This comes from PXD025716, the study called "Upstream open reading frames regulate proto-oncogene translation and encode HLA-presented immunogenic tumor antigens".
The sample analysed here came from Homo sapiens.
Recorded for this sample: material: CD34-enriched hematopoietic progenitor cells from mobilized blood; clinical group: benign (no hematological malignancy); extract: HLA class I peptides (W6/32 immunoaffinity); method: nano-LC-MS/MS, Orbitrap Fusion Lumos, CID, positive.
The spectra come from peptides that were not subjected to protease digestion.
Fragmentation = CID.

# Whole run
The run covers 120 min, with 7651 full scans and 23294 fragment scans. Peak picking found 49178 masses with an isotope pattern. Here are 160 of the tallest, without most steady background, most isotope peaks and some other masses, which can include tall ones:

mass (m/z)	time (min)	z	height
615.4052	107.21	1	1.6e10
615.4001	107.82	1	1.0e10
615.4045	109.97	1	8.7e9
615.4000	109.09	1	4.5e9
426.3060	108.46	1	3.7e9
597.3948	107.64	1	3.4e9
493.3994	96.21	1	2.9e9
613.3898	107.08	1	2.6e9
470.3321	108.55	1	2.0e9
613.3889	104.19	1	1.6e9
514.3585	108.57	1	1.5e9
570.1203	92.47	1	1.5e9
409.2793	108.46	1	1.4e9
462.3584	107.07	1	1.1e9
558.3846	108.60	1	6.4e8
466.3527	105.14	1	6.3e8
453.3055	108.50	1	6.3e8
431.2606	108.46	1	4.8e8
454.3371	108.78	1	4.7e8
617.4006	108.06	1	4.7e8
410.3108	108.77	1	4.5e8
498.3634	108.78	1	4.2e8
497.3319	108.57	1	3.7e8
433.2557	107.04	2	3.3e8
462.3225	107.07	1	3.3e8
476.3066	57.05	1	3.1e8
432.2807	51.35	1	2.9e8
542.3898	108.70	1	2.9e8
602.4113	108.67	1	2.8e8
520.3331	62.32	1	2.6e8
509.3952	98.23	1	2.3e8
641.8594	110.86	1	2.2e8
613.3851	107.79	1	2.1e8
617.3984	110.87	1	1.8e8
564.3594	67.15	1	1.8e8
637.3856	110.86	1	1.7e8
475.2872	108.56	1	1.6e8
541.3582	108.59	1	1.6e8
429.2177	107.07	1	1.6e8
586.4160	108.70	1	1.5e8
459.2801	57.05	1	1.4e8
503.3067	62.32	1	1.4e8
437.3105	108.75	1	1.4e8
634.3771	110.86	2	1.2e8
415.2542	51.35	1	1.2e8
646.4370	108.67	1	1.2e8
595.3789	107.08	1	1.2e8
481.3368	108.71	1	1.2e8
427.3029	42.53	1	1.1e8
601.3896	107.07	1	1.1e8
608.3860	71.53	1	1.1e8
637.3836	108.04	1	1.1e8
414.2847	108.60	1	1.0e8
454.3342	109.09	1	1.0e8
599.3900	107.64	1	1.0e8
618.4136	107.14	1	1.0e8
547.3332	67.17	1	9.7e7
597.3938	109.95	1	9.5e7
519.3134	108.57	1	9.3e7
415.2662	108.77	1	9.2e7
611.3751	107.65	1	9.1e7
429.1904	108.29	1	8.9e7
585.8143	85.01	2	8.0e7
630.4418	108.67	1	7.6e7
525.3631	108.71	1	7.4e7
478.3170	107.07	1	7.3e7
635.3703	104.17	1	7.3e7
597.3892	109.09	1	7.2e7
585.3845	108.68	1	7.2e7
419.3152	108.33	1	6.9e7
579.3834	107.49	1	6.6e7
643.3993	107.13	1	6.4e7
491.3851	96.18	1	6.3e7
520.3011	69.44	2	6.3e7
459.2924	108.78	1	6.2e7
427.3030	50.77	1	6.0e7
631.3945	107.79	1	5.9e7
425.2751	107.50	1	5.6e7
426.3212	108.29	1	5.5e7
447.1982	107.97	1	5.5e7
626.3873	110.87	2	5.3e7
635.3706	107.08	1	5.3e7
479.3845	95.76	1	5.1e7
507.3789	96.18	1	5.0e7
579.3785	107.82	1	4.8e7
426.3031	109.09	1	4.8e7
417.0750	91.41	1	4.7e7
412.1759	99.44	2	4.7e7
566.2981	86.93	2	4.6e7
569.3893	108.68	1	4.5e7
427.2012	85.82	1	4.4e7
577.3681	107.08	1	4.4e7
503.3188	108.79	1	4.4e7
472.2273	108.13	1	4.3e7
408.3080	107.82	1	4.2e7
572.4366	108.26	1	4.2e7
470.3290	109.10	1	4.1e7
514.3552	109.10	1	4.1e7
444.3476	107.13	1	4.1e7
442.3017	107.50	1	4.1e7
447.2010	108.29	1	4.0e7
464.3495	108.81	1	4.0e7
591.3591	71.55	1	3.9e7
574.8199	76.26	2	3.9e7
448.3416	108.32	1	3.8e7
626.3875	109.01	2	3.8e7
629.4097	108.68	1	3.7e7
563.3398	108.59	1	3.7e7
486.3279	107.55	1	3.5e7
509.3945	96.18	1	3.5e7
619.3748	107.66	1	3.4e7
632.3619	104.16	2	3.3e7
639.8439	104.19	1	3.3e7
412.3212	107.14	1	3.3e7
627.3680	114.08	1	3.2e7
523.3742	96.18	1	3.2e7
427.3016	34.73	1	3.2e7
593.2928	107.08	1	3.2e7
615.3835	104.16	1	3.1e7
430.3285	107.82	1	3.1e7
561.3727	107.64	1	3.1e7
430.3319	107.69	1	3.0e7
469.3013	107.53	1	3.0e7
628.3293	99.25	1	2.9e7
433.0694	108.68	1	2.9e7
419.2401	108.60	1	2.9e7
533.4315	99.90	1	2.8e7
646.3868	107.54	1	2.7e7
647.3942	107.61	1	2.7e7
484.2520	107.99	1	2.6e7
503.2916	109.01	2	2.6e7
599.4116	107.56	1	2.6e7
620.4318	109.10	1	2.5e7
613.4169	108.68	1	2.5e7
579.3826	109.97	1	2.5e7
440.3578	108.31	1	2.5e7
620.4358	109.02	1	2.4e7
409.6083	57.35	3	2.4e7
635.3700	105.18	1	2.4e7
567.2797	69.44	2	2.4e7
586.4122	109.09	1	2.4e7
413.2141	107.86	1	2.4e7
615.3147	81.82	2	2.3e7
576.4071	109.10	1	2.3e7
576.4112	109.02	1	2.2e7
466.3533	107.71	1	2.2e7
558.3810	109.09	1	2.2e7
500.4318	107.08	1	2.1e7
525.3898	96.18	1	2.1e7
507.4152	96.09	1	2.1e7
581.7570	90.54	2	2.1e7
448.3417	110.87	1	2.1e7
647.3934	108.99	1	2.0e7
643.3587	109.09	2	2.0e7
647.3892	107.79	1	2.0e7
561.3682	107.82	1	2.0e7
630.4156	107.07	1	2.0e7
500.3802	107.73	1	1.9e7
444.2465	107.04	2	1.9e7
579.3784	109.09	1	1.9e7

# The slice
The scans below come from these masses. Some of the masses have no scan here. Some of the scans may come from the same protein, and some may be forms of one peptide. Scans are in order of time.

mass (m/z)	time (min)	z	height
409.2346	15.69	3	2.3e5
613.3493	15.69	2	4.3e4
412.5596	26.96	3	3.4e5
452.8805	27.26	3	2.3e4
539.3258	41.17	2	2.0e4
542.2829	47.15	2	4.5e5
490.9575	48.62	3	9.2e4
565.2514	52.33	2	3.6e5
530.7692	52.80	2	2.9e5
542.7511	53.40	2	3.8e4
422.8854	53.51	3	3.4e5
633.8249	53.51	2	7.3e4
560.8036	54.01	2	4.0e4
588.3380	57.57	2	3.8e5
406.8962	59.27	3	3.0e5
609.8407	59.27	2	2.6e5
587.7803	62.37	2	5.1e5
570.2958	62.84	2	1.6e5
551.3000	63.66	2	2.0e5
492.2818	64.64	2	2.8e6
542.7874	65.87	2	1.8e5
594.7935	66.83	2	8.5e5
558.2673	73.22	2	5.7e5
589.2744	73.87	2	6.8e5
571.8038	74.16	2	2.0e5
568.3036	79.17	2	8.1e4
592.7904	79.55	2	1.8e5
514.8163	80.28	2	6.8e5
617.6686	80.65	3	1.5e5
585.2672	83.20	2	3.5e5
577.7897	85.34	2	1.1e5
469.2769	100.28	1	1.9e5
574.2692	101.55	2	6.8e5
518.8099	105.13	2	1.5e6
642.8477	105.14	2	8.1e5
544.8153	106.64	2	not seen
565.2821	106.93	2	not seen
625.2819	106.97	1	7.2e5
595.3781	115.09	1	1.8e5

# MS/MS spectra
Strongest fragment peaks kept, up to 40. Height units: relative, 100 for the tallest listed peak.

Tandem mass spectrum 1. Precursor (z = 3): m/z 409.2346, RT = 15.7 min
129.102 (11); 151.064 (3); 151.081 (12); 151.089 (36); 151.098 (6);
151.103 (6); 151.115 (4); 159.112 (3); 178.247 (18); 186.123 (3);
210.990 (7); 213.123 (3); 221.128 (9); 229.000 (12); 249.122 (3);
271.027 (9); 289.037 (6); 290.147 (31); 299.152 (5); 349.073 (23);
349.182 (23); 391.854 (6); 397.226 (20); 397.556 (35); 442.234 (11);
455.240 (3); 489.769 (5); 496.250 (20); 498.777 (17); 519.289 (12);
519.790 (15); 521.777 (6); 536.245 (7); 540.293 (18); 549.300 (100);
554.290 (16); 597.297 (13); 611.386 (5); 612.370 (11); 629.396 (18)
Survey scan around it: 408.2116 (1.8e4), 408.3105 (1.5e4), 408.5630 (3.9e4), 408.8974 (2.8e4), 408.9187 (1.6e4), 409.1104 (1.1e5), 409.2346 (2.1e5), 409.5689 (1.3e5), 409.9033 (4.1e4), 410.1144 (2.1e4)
Potential peptides:
* KTITGKTFSSR, 99%
From: Actin-related protein 2/3 complex subunit 2 (ARPC2, O15144)
Fragment ions: 186.123: internal GK, 213.123: b(2)-NH3, 221.128: internal TF-CO, 249.122: internal TF, 290.147: y(5)-H2O^2+, 299.152: y(5)^2+, 349.182: y(3), 442.234: y(8)^2+, 489.769: y(9)-H2O^2+, 496.250: y(4), 498.777: y(9)^2+, 540.293: y(10)-H2O^2+, 549.300: y(10)^2+, 597.297: y(5), 611.386: b(6)-H2O, 612.370: b(6)-NH3, 629.396: b(6)

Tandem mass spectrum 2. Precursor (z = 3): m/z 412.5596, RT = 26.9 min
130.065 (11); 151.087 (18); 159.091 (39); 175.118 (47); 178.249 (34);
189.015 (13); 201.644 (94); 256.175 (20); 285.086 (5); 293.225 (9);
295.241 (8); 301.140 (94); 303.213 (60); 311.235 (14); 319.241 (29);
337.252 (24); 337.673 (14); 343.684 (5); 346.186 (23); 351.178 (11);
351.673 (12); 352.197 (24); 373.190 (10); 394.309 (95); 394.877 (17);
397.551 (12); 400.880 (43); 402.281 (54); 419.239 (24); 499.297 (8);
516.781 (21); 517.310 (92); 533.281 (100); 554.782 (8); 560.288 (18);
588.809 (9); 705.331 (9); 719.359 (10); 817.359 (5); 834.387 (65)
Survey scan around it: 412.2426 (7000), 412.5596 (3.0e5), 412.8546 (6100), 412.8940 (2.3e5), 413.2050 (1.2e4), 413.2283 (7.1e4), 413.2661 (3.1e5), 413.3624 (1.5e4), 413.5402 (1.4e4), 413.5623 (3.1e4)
Potential peptides:
* RVYNWDVKR, 99%
From: Prefoldin subunit 3 (VBP1, P61758)
Fragment ions: 159.091: immonium W, 175.118: y(1), 201.644: y(3)^2+, 256.175: b(2), 303.213: y(2), 343.684: y(5)-NH3^2+, 351.178: b(5)-H2O^2+, 351.673: b(5)-NH3^2+, 352.197: y(5)^2+, 402.281: y(3), 419.239: b(3), 499.297: y(4)-H2O, 517.310: y(4), 533.281: b(4), 719.359: b(5), 817.359: b(6)-NH3, 834.387: b(6)

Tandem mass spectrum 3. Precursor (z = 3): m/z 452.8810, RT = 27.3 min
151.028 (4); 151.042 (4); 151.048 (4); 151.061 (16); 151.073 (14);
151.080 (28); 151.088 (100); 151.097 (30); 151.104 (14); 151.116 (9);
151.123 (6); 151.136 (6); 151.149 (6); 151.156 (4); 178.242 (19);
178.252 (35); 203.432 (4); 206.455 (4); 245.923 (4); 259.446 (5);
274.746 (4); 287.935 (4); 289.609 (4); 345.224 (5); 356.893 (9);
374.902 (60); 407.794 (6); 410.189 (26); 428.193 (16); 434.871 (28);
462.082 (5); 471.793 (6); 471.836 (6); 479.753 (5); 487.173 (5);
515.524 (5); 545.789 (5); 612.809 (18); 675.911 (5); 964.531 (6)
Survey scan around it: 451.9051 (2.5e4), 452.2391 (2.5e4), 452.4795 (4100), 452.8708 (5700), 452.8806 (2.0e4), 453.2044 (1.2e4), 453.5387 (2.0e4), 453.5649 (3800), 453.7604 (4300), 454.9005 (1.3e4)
Potential peptides: unidentified

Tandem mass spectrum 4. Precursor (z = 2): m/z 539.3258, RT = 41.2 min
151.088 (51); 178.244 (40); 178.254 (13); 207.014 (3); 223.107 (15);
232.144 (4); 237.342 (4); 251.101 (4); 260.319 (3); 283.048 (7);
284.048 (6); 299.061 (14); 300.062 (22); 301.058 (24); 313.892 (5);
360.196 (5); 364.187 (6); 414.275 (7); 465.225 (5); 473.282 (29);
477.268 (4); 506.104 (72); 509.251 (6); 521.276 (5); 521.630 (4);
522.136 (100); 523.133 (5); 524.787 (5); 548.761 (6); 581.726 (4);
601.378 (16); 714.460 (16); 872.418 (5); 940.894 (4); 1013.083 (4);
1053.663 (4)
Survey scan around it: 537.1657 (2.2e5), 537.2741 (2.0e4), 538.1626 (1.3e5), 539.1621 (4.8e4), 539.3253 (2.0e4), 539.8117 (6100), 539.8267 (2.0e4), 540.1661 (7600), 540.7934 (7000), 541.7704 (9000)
Potential peptides:
* SYILKLANR, 99%
From: Leukocyte elastase inhibitor (SERPINB1, P30740)
Fragment ions: 223.107: a(2), 251.101: b(2), 360.196: y(3), 364.187: b(3), 414.275: y(7)^2+, 473.282: y(4), 477.268: b(4), 601.378: y(5), 714.460: y(6)

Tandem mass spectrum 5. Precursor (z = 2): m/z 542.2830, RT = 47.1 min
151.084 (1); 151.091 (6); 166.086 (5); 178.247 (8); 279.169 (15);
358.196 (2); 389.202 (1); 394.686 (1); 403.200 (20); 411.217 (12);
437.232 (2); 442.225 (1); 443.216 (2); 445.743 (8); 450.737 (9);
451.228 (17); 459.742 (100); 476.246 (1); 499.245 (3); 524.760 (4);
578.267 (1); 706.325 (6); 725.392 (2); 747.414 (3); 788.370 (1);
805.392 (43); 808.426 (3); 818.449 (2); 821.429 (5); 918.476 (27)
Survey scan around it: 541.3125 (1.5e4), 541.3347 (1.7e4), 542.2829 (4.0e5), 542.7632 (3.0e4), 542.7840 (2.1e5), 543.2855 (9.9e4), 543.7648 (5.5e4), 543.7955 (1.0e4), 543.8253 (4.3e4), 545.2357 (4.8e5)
Potential peptides:
* RYSGNQVLF, 99%
From: Rap guanine nucleotide exchange factor 6 (RAPGEF6, Q8TEU7)
Fragment ions: 166.086: y(1), 279.169: y(2), 394.686: b(7)-NH3^2+, 403.200: b(7)^2+, 450.737: b(8)-H2O^2+, 451.228: b(8)-NH3^2+, 459.742: b(8)^2+, 578.267: b(5), 706.325: b(6), 788.370: b(7)-NH3, 805.392: b(7), 918.476: b(8)

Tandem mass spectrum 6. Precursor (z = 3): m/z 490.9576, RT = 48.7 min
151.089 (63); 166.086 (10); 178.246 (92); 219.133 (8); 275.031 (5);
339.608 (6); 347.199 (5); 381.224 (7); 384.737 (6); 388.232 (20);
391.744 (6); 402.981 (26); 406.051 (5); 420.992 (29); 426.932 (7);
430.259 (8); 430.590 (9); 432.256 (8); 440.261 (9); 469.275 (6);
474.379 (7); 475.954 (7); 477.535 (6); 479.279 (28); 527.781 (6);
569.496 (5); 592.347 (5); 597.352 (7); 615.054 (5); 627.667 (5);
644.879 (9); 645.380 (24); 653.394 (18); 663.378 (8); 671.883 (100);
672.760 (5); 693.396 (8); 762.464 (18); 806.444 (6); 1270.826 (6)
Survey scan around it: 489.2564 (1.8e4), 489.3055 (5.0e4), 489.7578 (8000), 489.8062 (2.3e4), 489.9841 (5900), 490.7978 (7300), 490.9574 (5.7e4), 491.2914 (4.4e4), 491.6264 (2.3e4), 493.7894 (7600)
Potential peptides:
* KPRPLWTGKQIF, 90%
From: DNA-directed RNA polymerase II subunit RPB1 (POLR2A, P24928)
Fragment ions: 166.086: y(1), 347.199: y(6)^2+, 381.224: b(6)-NH3^2+, 440.261: b(7)^2+, 592.347: y(5), 644.879: b(11)-NH3^2+, 653.394: b(11)^2+, 663.378: y(11)-NH3^2+, 671.883: y(11)^2+, 693.396: y(6)

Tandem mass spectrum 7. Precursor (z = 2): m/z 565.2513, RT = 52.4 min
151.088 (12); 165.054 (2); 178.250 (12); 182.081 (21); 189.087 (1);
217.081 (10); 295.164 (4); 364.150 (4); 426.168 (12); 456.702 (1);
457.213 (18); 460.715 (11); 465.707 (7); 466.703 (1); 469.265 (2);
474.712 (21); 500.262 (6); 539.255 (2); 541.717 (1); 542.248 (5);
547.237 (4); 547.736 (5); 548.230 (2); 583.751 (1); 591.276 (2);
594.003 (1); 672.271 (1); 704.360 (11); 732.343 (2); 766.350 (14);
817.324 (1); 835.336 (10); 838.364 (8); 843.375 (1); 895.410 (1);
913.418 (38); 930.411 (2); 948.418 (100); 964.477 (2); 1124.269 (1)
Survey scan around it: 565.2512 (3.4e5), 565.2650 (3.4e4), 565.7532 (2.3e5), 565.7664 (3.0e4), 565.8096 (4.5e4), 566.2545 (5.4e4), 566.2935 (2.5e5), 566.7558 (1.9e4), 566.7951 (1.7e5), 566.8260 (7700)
Potential peptides:
* SEFGNHYLY, 99%
From: Splicing factor 3B subunit 3 (SF3B3, Q15393)
Fragment ions: 182.081: y(1), 189.087: a(2), 217.081: b(2), 295.164: y(2), 364.150: b(3), 457.213: y(7)^2+, 465.707: b(8)-H2O^2+, 474.712: b(8)^2+, 672.271: b(6), 766.350: y(6), 817.324: b(7)-H2O, 835.336: b(7), 913.418: y(7), 930.411: b(8)-H2O, 948.418: b(8)

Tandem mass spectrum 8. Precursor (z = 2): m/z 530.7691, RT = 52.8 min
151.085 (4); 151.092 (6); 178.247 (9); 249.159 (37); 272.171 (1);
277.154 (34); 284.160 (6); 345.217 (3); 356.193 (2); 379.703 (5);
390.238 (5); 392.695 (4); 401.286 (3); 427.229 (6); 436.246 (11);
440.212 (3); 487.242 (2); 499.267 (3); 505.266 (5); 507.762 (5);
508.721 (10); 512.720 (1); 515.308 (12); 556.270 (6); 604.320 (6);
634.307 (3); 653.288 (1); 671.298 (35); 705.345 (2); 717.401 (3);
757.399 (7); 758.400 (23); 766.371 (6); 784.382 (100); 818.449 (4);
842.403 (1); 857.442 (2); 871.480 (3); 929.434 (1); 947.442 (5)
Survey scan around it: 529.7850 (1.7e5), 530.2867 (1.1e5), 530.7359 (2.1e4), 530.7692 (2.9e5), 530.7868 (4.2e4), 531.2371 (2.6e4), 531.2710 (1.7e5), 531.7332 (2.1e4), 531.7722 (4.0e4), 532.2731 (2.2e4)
Potential peptides:
* LYLDEAHSI, 70%
* LYIDEAHSI, 30%
From: Serine palmitoyltransferase 2 (SPTLC2, O15270) (or a close relative)
Fragment ions under the best match: 249.159: a(2), 277.154: b(2), 356.193: y(3), 390.238: b(3), 392.695: y(7)^2+, 427.229: y(4), 505.266: b(4), 556.270: y(5), 634.307: b(5), 653.288: y(6)-H2O, 671.298: y(6), 705.345: b(6), 766.371: y(7)-H2O, 784.382: y(7), 842.403: b(7), 929.434: b(8), 947.442: y(8)

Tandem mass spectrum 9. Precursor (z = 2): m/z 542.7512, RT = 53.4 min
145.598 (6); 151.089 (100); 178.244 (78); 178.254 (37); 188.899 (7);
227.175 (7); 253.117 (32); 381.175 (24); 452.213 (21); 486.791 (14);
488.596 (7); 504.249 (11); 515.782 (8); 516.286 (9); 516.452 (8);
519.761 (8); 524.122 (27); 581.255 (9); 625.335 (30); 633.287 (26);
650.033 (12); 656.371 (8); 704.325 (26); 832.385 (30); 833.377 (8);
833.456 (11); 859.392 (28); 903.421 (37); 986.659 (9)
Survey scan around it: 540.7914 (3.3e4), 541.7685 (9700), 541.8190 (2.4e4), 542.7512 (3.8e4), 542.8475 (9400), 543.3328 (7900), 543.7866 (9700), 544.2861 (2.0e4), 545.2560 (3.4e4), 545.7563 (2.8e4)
Potential peptides:
* VEFQEAQAY, 99%
From: Ras-related protein Rab-5C (RAB5C, P51148)
Fragment ions: 253.117: y(2), 381.175: y(3), 452.213: y(4), 504.249: b(4), 581.255: y(5), 633.287: b(5), 704.325: b(6), 832.385: b(7), 903.421: b(8)

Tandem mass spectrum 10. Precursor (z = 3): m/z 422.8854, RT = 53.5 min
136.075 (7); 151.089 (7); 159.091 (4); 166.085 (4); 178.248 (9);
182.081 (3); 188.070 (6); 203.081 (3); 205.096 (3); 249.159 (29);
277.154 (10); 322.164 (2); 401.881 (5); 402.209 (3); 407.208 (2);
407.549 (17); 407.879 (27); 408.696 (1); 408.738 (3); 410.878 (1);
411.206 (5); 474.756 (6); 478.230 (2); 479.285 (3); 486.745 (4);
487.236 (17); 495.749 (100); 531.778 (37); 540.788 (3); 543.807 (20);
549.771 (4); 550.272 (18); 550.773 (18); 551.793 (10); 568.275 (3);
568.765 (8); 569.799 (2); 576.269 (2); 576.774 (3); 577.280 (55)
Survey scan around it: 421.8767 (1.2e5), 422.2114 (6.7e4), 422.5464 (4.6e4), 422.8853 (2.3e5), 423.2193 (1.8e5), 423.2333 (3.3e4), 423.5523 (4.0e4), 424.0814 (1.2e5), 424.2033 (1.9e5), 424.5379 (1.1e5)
Potential peptides:
* LYMRIRDNW, 99%
From: Serine palmitoyltransferase 2 (SPTLC2, O15270) (or a close relative)
Fragment ions: 136.075: immonium Y, 159.091: immonium W, 205.096: y(1), 249.159: a(2), 277.154: b(2), 474.756: b(7)^2+, 486.745: y(7)-H2O^2+, 487.236: y(7)-NH3^2+, 495.749: y(7)^2+, 531.778: b(8)^2+, 568.275: y(8)-H2O^2+, 568.765: y(8)-NH3^2+, 577.280: y(8)^2+

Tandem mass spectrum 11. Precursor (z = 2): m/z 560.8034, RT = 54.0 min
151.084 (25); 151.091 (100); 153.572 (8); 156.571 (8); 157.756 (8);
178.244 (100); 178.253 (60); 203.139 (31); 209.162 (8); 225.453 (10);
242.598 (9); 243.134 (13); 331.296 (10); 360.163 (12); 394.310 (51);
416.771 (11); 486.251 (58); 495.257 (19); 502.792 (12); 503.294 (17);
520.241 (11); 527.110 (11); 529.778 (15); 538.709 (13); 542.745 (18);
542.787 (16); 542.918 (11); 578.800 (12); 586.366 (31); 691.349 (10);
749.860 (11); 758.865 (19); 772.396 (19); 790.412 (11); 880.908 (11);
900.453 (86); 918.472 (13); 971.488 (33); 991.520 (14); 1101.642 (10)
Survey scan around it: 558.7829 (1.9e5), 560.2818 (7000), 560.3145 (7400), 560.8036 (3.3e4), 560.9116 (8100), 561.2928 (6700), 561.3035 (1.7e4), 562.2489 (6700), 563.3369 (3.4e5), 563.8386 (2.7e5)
Potential peptides:
* EYLERVQAL, 98%
From: Calpain-7 (CAPN7, Q9Y6W3)
Fragment ions: 203.139: y(2), 486.251: b(8)-H2O^2+, 495.257: b(8)^2+, 586.366: y(5), 691.349: b(5), 772.396: b(6)-H2O, 790.412: b(6), 900.453: b(7)-H2O, 918.472: b(7), 971.488: b(8)-H2O

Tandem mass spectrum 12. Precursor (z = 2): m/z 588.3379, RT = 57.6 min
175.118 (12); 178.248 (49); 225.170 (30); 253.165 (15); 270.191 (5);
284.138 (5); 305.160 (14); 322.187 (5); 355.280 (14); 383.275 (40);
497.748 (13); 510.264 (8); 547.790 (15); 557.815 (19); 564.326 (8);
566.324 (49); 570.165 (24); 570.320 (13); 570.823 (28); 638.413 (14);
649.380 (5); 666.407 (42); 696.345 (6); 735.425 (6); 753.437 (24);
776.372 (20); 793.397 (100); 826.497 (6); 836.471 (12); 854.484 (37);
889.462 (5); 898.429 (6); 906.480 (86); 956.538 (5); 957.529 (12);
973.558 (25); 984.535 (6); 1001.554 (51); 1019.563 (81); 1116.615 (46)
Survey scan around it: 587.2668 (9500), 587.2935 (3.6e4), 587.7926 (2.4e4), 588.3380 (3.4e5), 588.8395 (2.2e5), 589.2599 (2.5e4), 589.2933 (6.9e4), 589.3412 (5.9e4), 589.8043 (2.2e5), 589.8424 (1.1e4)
Potential peptides:
* RILPWSTFR, 99%
From: DNA-directed RNA polymerase II subunit RPB1 (POLR2A, P24928)
Fragment ions: 175.118: y(1), 253.165: b(2)-NH3, 270.191: b(2), 284.138: internal PW, 305.160: y(2)-NH3, 322.187: y(2), 355.280: a(3), 383.275: b(3), 510.264: y(4), 638.413: a(5), 649.380: b(5)-NH3, 666.407: b(5), 696.345: y(5), 735.425: b(6)-H2O, 753.437: b(6), 776.372: y(6)-NH3, 793.397: y(6), 826.497: a(7), 836.471: b(7)-H2O, 854.484: b(7), 889.462: y(7)-NH3, 906.480: y(7), 973.558: a(8), 984.535: b(8)-NH3, 1001.554: b(8), 1019.563: y(8)

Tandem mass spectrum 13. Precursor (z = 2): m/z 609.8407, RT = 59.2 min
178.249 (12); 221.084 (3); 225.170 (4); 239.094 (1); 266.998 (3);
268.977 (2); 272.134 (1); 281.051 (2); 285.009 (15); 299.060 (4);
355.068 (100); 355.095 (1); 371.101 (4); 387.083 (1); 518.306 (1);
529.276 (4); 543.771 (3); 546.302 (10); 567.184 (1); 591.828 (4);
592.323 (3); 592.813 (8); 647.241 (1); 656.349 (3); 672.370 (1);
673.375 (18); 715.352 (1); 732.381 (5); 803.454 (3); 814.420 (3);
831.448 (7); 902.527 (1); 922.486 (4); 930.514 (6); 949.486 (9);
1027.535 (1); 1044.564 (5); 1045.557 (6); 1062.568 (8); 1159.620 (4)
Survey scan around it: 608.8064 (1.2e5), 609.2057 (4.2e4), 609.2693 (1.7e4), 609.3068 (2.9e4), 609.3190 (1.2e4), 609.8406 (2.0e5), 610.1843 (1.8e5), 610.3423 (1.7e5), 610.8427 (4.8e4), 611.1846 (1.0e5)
Potential peptides:
* RLFEWVVNR, 99%
From: Unconventional myosin-Ig (MYO1G, B0I1T2)
Fragment ions: 272.134: y(2)-NH3, 518.306: a(4), 529.276: b(4)-NH3, 546.302: b(4), 656.349: y(5)-NH3, 673.375: y(5), 715.352: b(5)-NH3, 732.381: b(5), 803.454: a(6), 814.420: b(6)-NH3, 831.448: b(6), 902.527: a(7), 930.514: b(7), 949.486: y(7), 1027.535: b(8)-NH3, 1044.564: b(8), 1062.568: y(8)

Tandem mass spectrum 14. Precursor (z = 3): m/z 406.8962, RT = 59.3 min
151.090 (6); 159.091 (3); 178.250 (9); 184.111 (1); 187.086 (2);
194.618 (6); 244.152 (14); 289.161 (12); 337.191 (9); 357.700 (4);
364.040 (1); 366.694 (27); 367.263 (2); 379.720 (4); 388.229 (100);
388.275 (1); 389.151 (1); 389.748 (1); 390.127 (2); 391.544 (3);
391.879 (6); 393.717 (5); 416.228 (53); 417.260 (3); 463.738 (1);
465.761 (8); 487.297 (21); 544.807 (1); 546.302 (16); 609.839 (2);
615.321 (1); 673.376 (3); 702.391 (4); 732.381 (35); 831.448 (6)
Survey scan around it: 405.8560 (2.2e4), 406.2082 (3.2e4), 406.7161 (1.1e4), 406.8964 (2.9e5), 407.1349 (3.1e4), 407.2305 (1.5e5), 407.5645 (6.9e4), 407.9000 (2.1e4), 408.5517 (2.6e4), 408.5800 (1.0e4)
The same neutral mass as scan 13, at another charge and at about the same time. The peaks in common include that scan's b(4), b(5), b(6) and y(5).
Potential peptides:
* RLFEWVVNR, 99%
From: Unconventional myosin-Ig (MYO1G, B0I1T2)
Fragment ions: 159.091: immonium W, 194.618: y(3)^2+, 244.152: y(4)^2+, 289.161: y(2), 337.191: y(5)^2+, 366.694: b(5)^2+, 388.229: y(3), 416.228: b(6)^2+, 417.260: b(3), 465.761: b(7)^2+, 487.297: y(4), 546.302: b(4), 609.839: precursor^2+, 673.376: y(5), 732.381: b(5), 831.448: b(6)

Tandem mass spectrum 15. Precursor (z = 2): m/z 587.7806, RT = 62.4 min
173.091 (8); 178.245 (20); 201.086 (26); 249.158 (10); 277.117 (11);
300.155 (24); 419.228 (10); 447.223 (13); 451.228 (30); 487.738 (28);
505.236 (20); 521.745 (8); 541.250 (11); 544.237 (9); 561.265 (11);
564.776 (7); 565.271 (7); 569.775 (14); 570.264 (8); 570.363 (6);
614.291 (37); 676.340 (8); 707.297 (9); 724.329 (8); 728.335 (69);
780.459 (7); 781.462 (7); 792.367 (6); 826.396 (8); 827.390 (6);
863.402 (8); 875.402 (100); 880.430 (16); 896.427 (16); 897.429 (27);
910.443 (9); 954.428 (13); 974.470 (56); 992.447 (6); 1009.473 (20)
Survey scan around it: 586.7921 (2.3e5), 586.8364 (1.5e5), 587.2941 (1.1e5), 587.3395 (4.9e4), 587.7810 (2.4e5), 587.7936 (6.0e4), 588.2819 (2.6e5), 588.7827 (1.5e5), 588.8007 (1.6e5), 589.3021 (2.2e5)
Potential peptides:
* AEVFNYREF, 99%
From: Armadillo repeat-containing X-linked protein 2 (ARMCX2, Q7L311)
Fragment ions: 173.091: a(2), 201.086: b(2), 277.117: y(2)-H2O, 300.155: b(3), 419.228: a(4), 447.223: b(4), 451.228: y(3), 487.738: y(7)^2+, 505.236: b(8)^2+, 544.237: b(5)-NH3, 561.265: b(5), 614.291: y(4), 707.297: b(6)-NH3, 724.329: b(6), 728.335: y(5), 863.402: b(7)-NH3, 875.402: y(6), 880.430: b(7), 974.470: y(7), 992.447: b(8)-NH3, 1009.473: b(8)

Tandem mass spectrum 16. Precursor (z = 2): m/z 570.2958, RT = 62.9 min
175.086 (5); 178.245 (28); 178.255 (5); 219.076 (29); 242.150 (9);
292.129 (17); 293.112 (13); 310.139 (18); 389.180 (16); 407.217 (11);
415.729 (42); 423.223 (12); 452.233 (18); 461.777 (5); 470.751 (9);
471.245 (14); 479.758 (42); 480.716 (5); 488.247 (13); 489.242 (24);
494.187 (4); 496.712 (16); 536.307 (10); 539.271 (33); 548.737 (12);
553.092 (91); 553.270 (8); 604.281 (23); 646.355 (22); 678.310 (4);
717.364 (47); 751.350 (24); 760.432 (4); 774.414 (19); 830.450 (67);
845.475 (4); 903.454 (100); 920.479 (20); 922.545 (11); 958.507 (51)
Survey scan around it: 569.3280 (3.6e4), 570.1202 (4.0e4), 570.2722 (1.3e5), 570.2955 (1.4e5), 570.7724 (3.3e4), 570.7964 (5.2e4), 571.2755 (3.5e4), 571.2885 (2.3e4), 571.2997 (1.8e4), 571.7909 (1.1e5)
Potential peptides:
* RENGFLLQY, 99%
From: Pleckstrin homology domain-containing family M member 1 (PLEKHM1, Q9Y4G2)
Fragment ions: 292.129: y(2)-H2O, 293.112: y(2)-NH3, 310.139: y(2), 407.217: b(7)-NH3^2+, 415.729: b(7)^2+, 423.223: y(3), 470.751: b(8)-H2O^2+, 471.245: b(8)-NH3^2+, 479.758: b(8)^2+, 536.307: y(4), 604.281: b(5), 717.364: b(6), 830.450: b(7), 958.507: b(8)

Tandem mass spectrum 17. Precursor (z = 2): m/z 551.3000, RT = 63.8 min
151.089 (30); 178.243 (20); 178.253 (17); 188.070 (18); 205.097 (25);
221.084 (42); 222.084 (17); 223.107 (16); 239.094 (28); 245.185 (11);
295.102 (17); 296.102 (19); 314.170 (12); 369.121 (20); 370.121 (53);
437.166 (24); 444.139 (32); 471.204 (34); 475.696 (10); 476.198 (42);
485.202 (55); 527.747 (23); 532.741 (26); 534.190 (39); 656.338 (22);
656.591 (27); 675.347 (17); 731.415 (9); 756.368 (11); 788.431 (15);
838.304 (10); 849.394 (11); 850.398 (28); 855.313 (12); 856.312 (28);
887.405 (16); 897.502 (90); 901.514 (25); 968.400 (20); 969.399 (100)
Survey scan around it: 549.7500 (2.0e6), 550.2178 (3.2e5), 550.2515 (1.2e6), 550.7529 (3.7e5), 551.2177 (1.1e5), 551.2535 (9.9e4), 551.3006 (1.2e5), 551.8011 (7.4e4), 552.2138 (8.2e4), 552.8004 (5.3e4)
Potential peptides:
* AEIIKNDLW, 99%
From: Testis-specific Y-encoded-like protein 2 (TSPYL2, Q9H2G4)
Fragment ions: 205.097: y(1), 314.170: b(3), 675.347: y(5), 788.431: y(6), 897.502: b(8), 901.514: y(7)

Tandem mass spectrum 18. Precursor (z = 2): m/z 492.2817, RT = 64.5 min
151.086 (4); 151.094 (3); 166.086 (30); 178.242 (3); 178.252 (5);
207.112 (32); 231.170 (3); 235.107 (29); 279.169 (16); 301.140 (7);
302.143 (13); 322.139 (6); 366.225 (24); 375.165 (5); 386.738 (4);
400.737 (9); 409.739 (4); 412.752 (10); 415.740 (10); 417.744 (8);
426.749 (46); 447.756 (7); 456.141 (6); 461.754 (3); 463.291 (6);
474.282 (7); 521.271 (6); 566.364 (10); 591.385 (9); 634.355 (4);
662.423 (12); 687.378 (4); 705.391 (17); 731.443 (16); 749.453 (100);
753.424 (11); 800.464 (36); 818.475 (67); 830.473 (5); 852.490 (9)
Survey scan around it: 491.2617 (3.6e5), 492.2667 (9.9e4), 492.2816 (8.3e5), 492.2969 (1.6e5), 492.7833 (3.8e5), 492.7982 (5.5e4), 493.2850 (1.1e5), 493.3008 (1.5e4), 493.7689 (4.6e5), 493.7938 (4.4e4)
Potential peptides:
* AYSAKIALF, 99%
From: Dihydropyrimidine dehydrogenase [NADP(+)] (DPYD, Q12882)
Fragment ions: 166.086: y(1), 207.112: a(2), 235.107: b(2), 279.169: y(2), 322.139: b(3), 366.225: y(7)-H2O^2+, 375.165: b(4)-H2O, 400.737: b(8)-H2O^2+, 409.739: b(8)^2+, 447.756: y(8)-H2O^2+, 463.291: y(4), 521.271: b(5), 591.385: y(5), 634.355: b(6), 662.423: y(6), 687.378: b(7)-H2O, 705.391: b(7), 731.443: y(7)-H2O, 749.453: y(7), 800.464: b(8)-H2O, 818.475: b(8)

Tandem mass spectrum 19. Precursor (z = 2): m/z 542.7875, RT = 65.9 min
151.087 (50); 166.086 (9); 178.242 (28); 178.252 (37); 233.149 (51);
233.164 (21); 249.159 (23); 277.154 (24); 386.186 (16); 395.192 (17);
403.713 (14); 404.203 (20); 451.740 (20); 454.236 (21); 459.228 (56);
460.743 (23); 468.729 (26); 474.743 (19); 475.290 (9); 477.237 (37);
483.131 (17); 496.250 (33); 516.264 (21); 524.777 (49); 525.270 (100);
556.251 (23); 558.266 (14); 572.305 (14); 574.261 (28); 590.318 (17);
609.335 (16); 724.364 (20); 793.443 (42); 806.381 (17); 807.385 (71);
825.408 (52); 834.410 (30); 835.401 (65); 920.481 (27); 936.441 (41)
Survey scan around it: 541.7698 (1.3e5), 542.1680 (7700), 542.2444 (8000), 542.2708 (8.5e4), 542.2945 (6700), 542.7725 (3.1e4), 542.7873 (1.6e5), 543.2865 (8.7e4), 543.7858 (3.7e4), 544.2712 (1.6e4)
Potential peptides:
* QYGKDFLTL, 90%
From: Zinc finger protein 426 (ZNF426, Q9BUY5)
Fragment ions: 233.149: y(2), 459.228: b(4)-H2O, 468.729: b(8)-NH3^2+, 475.290: y(4)-H2O, 477.237: b(4), 574.261: b(5)-H2O, 590.318: y(5)-H2O, 793.443: y(7), 834.410: b(7)-H2O, 835.401: b(7)-NH3, 936.441: b(8)-NH3
Probably co-isolated: IFTDLSSRF/2 at m/z 543.29, with 166.086: y(1), 496.250: y(4), 609.335: y(5), 724.364: y(6), 825.408: y(7), 920.481: b(8)

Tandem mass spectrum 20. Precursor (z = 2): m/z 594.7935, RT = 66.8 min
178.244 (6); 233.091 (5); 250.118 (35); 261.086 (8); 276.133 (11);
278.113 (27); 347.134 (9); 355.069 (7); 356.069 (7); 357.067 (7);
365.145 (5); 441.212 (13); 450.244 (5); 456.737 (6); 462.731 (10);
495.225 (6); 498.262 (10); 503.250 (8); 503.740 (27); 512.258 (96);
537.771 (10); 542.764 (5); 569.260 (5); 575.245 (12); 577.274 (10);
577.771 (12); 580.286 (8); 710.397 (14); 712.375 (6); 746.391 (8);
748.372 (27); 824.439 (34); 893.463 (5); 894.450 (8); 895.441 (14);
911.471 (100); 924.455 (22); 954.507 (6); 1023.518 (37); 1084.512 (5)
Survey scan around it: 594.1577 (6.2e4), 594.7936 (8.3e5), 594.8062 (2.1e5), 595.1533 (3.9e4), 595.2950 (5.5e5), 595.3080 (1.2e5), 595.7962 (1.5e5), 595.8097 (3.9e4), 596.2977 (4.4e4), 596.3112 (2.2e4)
Potential peptides:
* NYSNIRFQF, 99%
From: Phosphatidylinositol-3,5-bisphosphate 3-phosphatase MTMR6 (MTMR6, Q9Y217)
Fragment ions: 250.118: a(2), 261.086: b(2)-NH3, 276.133: y(2)-H2O, 278.113: b(2), 347.134: b(3)-H2O, 365.145: b(3), 441.212: y(3), 503.250: b(8)-H2O^2+, 503.740: b(8)-NH3^2+, 512.258: b(8)^2+, 537.771: y(8)^2+, 575.245: b(5)-NH3, 580.286: y(4)-NH3, 710.397: y(5), 748.372: b(6), 824.439: y(6), 893.463: y(7)-H2O, 894.450: y(7)-NH3, 895.441: b(7), 911.471: y(7)

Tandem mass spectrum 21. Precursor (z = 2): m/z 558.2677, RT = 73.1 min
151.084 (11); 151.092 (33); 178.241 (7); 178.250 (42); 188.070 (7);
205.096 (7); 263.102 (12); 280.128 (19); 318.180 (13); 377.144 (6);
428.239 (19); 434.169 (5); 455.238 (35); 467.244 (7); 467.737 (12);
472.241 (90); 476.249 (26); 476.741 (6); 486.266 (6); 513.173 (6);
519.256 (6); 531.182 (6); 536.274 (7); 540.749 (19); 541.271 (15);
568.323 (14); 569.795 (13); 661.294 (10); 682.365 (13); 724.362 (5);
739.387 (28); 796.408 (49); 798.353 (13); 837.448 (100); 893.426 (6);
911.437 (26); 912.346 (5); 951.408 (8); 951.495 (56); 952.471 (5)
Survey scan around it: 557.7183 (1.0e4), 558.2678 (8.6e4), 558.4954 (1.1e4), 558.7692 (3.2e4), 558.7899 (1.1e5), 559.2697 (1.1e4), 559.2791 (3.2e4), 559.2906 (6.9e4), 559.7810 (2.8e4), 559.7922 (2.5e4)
Potential peptides:
* GDFGGNLHIW, 99%
From: Dynein axonemal assembly factor 10 (DNAAF10, Q96MX6)
Fragment ions: 205.096: y(1), 263.102: internal DF, 318.180: y(2), 377.144: b(4), 434.169: b(5), 455.238: y(3), 472.241: y(8)^2+, 531.182: b(6)-NH3, 568.323: y(4), 661.294: b(7), 682.365: y(5), 739.387: y(6), 796.408: y(7), 798.353: b(8), 893.426: b(9)-H2O, 911.437: b(9)
Probably co-isolated: KPYSFTINF/2 at m/z 558.79, with 280.128: y(2), 476.249: b(4), 724.362: b(6), 837.448: b(7), 951.495: b(8)

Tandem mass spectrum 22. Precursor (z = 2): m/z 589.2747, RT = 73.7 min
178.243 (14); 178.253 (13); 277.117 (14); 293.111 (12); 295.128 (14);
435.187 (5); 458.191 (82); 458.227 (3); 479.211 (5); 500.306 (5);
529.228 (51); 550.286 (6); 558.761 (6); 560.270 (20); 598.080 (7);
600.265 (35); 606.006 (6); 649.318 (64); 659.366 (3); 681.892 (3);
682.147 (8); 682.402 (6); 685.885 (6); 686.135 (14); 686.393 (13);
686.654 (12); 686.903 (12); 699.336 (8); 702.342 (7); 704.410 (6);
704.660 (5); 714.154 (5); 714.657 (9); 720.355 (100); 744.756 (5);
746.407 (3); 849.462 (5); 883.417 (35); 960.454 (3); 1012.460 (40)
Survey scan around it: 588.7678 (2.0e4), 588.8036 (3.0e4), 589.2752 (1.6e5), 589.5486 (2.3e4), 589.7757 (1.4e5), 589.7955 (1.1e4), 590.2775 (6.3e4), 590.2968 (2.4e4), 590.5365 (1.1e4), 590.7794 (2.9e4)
Potential peptides:
* VYSEVAAYEF, 99%
From: Developmentally-regulated GTP-binding protein 1 (DRG1, Q9Y295)
Fragment ions: 277.117: y(2)-H2O, 293.111: internal YE, 295.128: y(2), 435.187: internal AAYE, 458.191: y(3), 479.211: b(4), 529.228: y(4), 560.270: b(5)-H2O, 600.265: y(5), 649.318: b(6), 699.336: y(6), 702.342: b(7)-H2O, 720.355: b(7), 883.417: b(8), 1012.460: b(9)

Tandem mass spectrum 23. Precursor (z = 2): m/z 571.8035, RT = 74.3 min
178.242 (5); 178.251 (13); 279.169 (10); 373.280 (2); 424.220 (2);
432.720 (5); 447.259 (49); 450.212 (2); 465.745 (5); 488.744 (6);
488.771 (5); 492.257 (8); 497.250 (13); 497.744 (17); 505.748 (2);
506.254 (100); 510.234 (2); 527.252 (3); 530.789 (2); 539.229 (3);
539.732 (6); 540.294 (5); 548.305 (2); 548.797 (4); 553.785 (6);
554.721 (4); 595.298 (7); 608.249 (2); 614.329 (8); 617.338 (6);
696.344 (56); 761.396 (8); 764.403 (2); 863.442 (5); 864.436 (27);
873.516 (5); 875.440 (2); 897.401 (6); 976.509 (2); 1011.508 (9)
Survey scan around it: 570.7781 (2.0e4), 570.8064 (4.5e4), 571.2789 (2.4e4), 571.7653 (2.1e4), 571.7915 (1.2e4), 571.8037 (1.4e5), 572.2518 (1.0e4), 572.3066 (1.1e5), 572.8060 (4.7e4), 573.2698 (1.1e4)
Potential peptides:
* RYQFTPAFL, 99%
From: Protein unc-119 homolog B (UNC119B, A6NIH7) (or a close relative)
Fragment ions: 279.169: y(2), 432.720: b(7)^2+, 447.259: y(4), 497.250: b(8)-H2O^2+, 497.744: b(8)-NH3^2+, 506.254: b(8)^2+, 548.305: y(5), 595.298: b(4), 696.344: b(5), 864.436: b(7), 1011.508: b(8)

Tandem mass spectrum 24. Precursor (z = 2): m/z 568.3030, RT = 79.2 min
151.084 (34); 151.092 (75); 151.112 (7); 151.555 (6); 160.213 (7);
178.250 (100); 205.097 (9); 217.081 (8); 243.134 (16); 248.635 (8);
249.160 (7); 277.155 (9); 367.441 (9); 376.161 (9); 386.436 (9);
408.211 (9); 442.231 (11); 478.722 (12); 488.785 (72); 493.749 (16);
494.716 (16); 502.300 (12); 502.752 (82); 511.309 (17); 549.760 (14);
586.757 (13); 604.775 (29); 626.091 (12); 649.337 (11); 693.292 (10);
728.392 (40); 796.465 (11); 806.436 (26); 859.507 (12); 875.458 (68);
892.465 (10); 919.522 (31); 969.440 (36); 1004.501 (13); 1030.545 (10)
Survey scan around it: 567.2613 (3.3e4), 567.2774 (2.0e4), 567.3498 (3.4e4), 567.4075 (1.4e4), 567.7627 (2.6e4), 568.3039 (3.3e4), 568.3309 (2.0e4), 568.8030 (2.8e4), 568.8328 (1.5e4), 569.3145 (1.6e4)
Potential peptides:
* SEIERIFEL, 99%
From: Voltage-dependent L-type calcium channel subunit beta-1 (CACNB1, Q02641) (or a close relative)
Fragment ions: 217.081: b(2), 243.134: y(2)-H2O, 408.211: y(3), 493.749: b(8)-H2O^2+, 502.752: b(8)^2+, 728.392: b(6), 806.436: y(6), 875.458: b(7), 919.522: y(7), 1004.501: b(8), 1030.545: y(8)-H2O

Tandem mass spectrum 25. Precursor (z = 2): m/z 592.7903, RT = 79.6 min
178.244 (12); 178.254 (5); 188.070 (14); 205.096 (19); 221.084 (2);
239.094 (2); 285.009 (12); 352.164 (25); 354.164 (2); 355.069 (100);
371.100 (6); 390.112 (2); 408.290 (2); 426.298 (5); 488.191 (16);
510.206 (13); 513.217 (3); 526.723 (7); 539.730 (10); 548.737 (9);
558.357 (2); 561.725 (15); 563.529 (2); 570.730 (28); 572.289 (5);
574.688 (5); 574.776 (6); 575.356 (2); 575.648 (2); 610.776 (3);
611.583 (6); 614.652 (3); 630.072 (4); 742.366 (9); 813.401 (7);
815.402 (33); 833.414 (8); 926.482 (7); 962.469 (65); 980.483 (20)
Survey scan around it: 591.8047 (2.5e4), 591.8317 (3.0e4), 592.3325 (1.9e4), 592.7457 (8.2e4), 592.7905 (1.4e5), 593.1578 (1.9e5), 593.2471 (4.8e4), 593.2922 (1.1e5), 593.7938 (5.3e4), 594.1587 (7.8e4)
Potential peptides:
* EELARSFFW, 99%
From: Serine/threonine-protein kinase pim-1 (PIM1, P11309)
Fragment ions: 205.096: y(1), 352.164: y(2), 354.164: b(3)-H2O, 742.366: y(5), 813.401: y(6), 815.402: b(7)-H2O, 833.414: b(7), 926.482: y(7), 962.469: b(8)-H2O, 980.483: b(8)

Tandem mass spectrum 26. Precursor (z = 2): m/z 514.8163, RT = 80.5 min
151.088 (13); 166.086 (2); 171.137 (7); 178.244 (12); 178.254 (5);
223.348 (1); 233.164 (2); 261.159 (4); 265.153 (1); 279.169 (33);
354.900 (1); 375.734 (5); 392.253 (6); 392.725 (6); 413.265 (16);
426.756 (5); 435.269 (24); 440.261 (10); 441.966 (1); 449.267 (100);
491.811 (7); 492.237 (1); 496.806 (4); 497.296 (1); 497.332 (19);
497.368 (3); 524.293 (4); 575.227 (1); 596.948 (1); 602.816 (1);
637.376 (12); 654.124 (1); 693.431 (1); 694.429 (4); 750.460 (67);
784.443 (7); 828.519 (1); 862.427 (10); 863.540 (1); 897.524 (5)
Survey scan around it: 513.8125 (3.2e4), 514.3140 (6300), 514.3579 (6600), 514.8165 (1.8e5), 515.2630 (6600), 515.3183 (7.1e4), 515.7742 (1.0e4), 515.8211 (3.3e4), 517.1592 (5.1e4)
Potential peptides:
* NVGRPLLLF, 85%
* GPRNVLLFL, 10%
From: Zinc finger protein 781 (ZNF781, Q8N8C0)
Fragment ions under the best match: 166.086: y(1), 261.159: y(2)-H2O, 279.169: y(2), 375.734: b(7)^2+, 392.253: y(3), 524.293: b(5), 637.376: b(6), 750.460: b(7), 863.540: b(8)

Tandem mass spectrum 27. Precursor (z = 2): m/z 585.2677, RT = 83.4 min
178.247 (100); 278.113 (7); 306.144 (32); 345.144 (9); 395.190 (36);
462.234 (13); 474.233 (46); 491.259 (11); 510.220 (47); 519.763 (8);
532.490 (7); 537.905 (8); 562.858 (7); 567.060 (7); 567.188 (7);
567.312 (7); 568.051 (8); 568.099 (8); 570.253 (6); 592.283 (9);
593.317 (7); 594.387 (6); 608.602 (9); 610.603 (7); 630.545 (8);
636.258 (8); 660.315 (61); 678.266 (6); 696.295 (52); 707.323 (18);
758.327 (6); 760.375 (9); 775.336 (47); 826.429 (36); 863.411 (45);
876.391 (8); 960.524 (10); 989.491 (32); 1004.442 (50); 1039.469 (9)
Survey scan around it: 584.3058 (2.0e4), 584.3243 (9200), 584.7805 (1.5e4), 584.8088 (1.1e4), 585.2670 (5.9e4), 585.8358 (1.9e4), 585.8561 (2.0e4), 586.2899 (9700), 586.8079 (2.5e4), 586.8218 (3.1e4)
Potential peptides:
* NYPVWDTQF, 99%
From: Transcription initiation factor TFIID subunit 5 (TAF5, Q15542)
Fragment ions: 278.113: b(2), 395.190: y(3), 474.233: b(4), 510.220: y(4), 660.315: b(5), 696.295: y(5), 775.336: b(6), 876.391: b(7), 1004.442: b(8)

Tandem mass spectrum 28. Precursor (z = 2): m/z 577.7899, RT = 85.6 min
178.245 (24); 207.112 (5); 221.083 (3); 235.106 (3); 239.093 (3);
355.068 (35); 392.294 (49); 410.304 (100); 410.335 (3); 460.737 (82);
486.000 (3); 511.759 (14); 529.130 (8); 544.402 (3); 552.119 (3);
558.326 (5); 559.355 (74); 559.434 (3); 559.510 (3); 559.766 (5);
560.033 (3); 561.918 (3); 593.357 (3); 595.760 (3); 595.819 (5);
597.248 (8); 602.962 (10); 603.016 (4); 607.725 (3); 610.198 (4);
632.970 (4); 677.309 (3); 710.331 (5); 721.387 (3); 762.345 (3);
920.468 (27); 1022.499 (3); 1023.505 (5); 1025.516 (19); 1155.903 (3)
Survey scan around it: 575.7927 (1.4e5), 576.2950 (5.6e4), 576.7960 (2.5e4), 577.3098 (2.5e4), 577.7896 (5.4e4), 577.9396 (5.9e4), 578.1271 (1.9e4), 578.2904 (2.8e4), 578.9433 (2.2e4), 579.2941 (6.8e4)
Potential peptides:
* AYPILYMHF, 99%
From: E3 SUMO-protein ligase KIAA1586 (KIAA1586, Q9HCI6)
Fragment ions: 207.112: a(2), 235.106: b(2), 460.737: y(7)^2+, 558.326: b(5), 597.248: y(4), 710.331: y(5), 721.387: b(6), 920.468: y(7)

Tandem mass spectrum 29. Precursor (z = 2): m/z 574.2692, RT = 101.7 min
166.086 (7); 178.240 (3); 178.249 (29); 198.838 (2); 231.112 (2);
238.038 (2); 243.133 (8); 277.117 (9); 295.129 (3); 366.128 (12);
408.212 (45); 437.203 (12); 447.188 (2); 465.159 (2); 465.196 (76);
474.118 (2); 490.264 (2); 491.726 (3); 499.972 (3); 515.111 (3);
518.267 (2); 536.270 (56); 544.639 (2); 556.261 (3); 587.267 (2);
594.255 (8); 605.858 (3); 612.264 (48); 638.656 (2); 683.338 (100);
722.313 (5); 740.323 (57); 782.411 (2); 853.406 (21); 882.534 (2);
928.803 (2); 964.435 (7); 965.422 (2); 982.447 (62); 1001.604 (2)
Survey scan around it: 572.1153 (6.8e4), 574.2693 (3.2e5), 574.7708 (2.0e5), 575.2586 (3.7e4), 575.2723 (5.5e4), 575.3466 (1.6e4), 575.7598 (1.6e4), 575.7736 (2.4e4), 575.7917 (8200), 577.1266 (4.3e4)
Potential peptides:
* SYDVFQLEF, 99%
From: Fascin (FSCN1, Q16658)
Fragment ions: 166.086: y(1), 243.133: internal LE, 277.117: y(2)-H2O, 295.129: y(2), 366.128: b(3), 408.212: y(3), 437.203: a(4), 447.188: b(4)-H2O, 465.196: b(4), 536.270: y(4), 594.255: b(5)-H2O, 612.264: b(5), 683.338: y(5), 722.313: b(6)-H2O, 740.323: b(6), 782.411: y(6), 853.406: b(7), 964.435: b(8)-H2O, 965.422: b(8)-NH3, 982.447: b(8)

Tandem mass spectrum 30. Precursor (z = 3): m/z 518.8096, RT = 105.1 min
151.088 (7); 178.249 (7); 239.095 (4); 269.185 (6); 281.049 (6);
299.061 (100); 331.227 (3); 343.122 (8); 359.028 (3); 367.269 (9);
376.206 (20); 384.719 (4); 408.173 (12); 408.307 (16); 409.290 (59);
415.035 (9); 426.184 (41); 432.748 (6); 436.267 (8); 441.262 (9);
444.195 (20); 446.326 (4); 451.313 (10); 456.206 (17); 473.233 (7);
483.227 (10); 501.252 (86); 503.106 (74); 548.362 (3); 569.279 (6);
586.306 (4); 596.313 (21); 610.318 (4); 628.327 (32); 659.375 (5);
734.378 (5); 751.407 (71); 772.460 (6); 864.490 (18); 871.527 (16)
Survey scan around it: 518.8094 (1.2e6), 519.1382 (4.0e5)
Potential peptides: unknown

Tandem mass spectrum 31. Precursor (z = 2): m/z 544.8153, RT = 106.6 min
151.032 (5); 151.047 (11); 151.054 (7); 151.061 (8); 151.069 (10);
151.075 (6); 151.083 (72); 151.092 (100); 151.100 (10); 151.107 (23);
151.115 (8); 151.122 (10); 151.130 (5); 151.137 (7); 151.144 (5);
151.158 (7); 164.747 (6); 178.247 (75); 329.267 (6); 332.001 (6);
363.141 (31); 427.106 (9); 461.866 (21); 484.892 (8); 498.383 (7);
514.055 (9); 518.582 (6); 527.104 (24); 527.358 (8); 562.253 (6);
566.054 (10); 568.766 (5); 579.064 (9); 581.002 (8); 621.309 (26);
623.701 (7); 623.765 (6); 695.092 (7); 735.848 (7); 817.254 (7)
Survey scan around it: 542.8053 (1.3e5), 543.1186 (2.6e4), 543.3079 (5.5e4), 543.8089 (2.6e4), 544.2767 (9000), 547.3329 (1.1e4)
Potential peptides: unidentified

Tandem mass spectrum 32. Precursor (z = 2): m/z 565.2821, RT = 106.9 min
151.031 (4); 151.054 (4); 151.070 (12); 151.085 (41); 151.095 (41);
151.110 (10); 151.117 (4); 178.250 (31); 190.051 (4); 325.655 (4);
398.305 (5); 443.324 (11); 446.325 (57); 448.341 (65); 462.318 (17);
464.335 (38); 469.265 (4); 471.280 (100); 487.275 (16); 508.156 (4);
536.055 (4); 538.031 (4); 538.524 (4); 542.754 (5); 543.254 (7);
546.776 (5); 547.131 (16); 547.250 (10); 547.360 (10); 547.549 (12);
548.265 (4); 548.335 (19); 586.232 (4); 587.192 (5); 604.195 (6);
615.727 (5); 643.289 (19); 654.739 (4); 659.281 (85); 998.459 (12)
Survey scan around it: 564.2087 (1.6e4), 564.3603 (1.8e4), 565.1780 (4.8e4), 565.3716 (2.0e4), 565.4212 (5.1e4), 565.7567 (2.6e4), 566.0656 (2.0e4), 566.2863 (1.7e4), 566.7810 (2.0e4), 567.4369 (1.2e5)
Potential peptides: no reliable match

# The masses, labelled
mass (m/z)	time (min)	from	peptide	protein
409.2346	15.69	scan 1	KTITGKTFSSR	ARPC2
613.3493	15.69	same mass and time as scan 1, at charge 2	KTITGKTFSSR	ARPC2
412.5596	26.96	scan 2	RVYNWDVKR	VBP1
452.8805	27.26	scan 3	unknown	-
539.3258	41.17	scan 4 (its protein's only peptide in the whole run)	SYILKLANR	SERPINB1 (rests on one peptide)
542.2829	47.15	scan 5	RYSGNQVLF	RAPGEF6
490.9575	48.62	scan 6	KPRPLWTGKQIF	POLR2A
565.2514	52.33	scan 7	SEFGNHYLY	SF3B3
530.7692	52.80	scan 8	LYLDEAHSI (I or L uncertain)	SPTLC2 (or a close relative)
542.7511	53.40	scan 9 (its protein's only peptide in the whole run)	VEFQEAQAY	RAB5C (rests on one peptide)
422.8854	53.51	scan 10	LYMRIRDNW	SPTLC2 (or a close relative)
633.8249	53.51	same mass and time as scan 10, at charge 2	LYMRIRDNW	SPTLC2 (or a close relative)
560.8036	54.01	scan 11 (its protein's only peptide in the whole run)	EYLERVQAL	CAPN7 (rests on one peptide)
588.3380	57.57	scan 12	RILPWSTFR	POLR2A
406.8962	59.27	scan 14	RLFEWVVNR	MYO1G
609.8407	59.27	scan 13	RLFEWVVNR	MYO1G
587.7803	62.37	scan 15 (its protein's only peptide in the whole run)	AEVFNYREF	ARMCX2 (rests on one peptide)
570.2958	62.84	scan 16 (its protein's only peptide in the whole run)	RENGFLLQY	PLEKHM1 (rests on one peptide)
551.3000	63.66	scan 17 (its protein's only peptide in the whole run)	AEIIKNDLW	TSPYL2 (rests on one peptide)
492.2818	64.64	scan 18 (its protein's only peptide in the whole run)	AYSAKIALF	DPYD (rests on one peptide)
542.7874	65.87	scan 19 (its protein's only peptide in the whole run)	QYGKDFLTL	ZNF426 (rests on one peptide)
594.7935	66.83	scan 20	NYSNIRFQF	MTMR6
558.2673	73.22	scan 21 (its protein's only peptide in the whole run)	GDFGGNLHIW	DNAAF10 (rests on one peptide)
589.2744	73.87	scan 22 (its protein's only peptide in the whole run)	VYSEVAAYEF	DRG1 (rests on one peptide)
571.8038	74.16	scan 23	RYQFTPAFL	UNC119B (or a close relative)
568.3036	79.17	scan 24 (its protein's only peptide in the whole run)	SEIERIFEL	CACNB1 (or a close relative) (rests on one peptide)
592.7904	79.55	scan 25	EELARSFFW	PIM1
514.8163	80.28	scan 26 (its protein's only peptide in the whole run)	NVGRPLLLF	ZNF781 (rests on one peptide)
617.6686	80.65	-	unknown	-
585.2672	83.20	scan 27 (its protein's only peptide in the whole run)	NYPVWDTQF	TAF5 (rests on one peptide)
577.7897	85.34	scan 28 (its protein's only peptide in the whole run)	AYPILYMHF	KIAA1586 (rests on one peptide)
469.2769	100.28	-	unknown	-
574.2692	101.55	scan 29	SYDVFQLEF	FSCN1
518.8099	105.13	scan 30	unknown	-
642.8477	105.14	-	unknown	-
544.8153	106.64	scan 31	unknown	-
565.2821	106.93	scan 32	unknown	-
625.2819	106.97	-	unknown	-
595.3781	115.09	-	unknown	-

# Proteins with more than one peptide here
- Scans 6 and 12: 2 peptides of DNA-directed RNA polymerase II subunit RPB1 (POLR2A, P24928). These scans cover residues 475-483 and 581-592 of its 1970 residues.
- Scans 8 and 10: 2 peptides of Serine palmitoyltransferase 2 (SPTLC2, O15270). These scans cover residues 126-134 and 341-349 of its 562 residues. Each could also come from a close relative.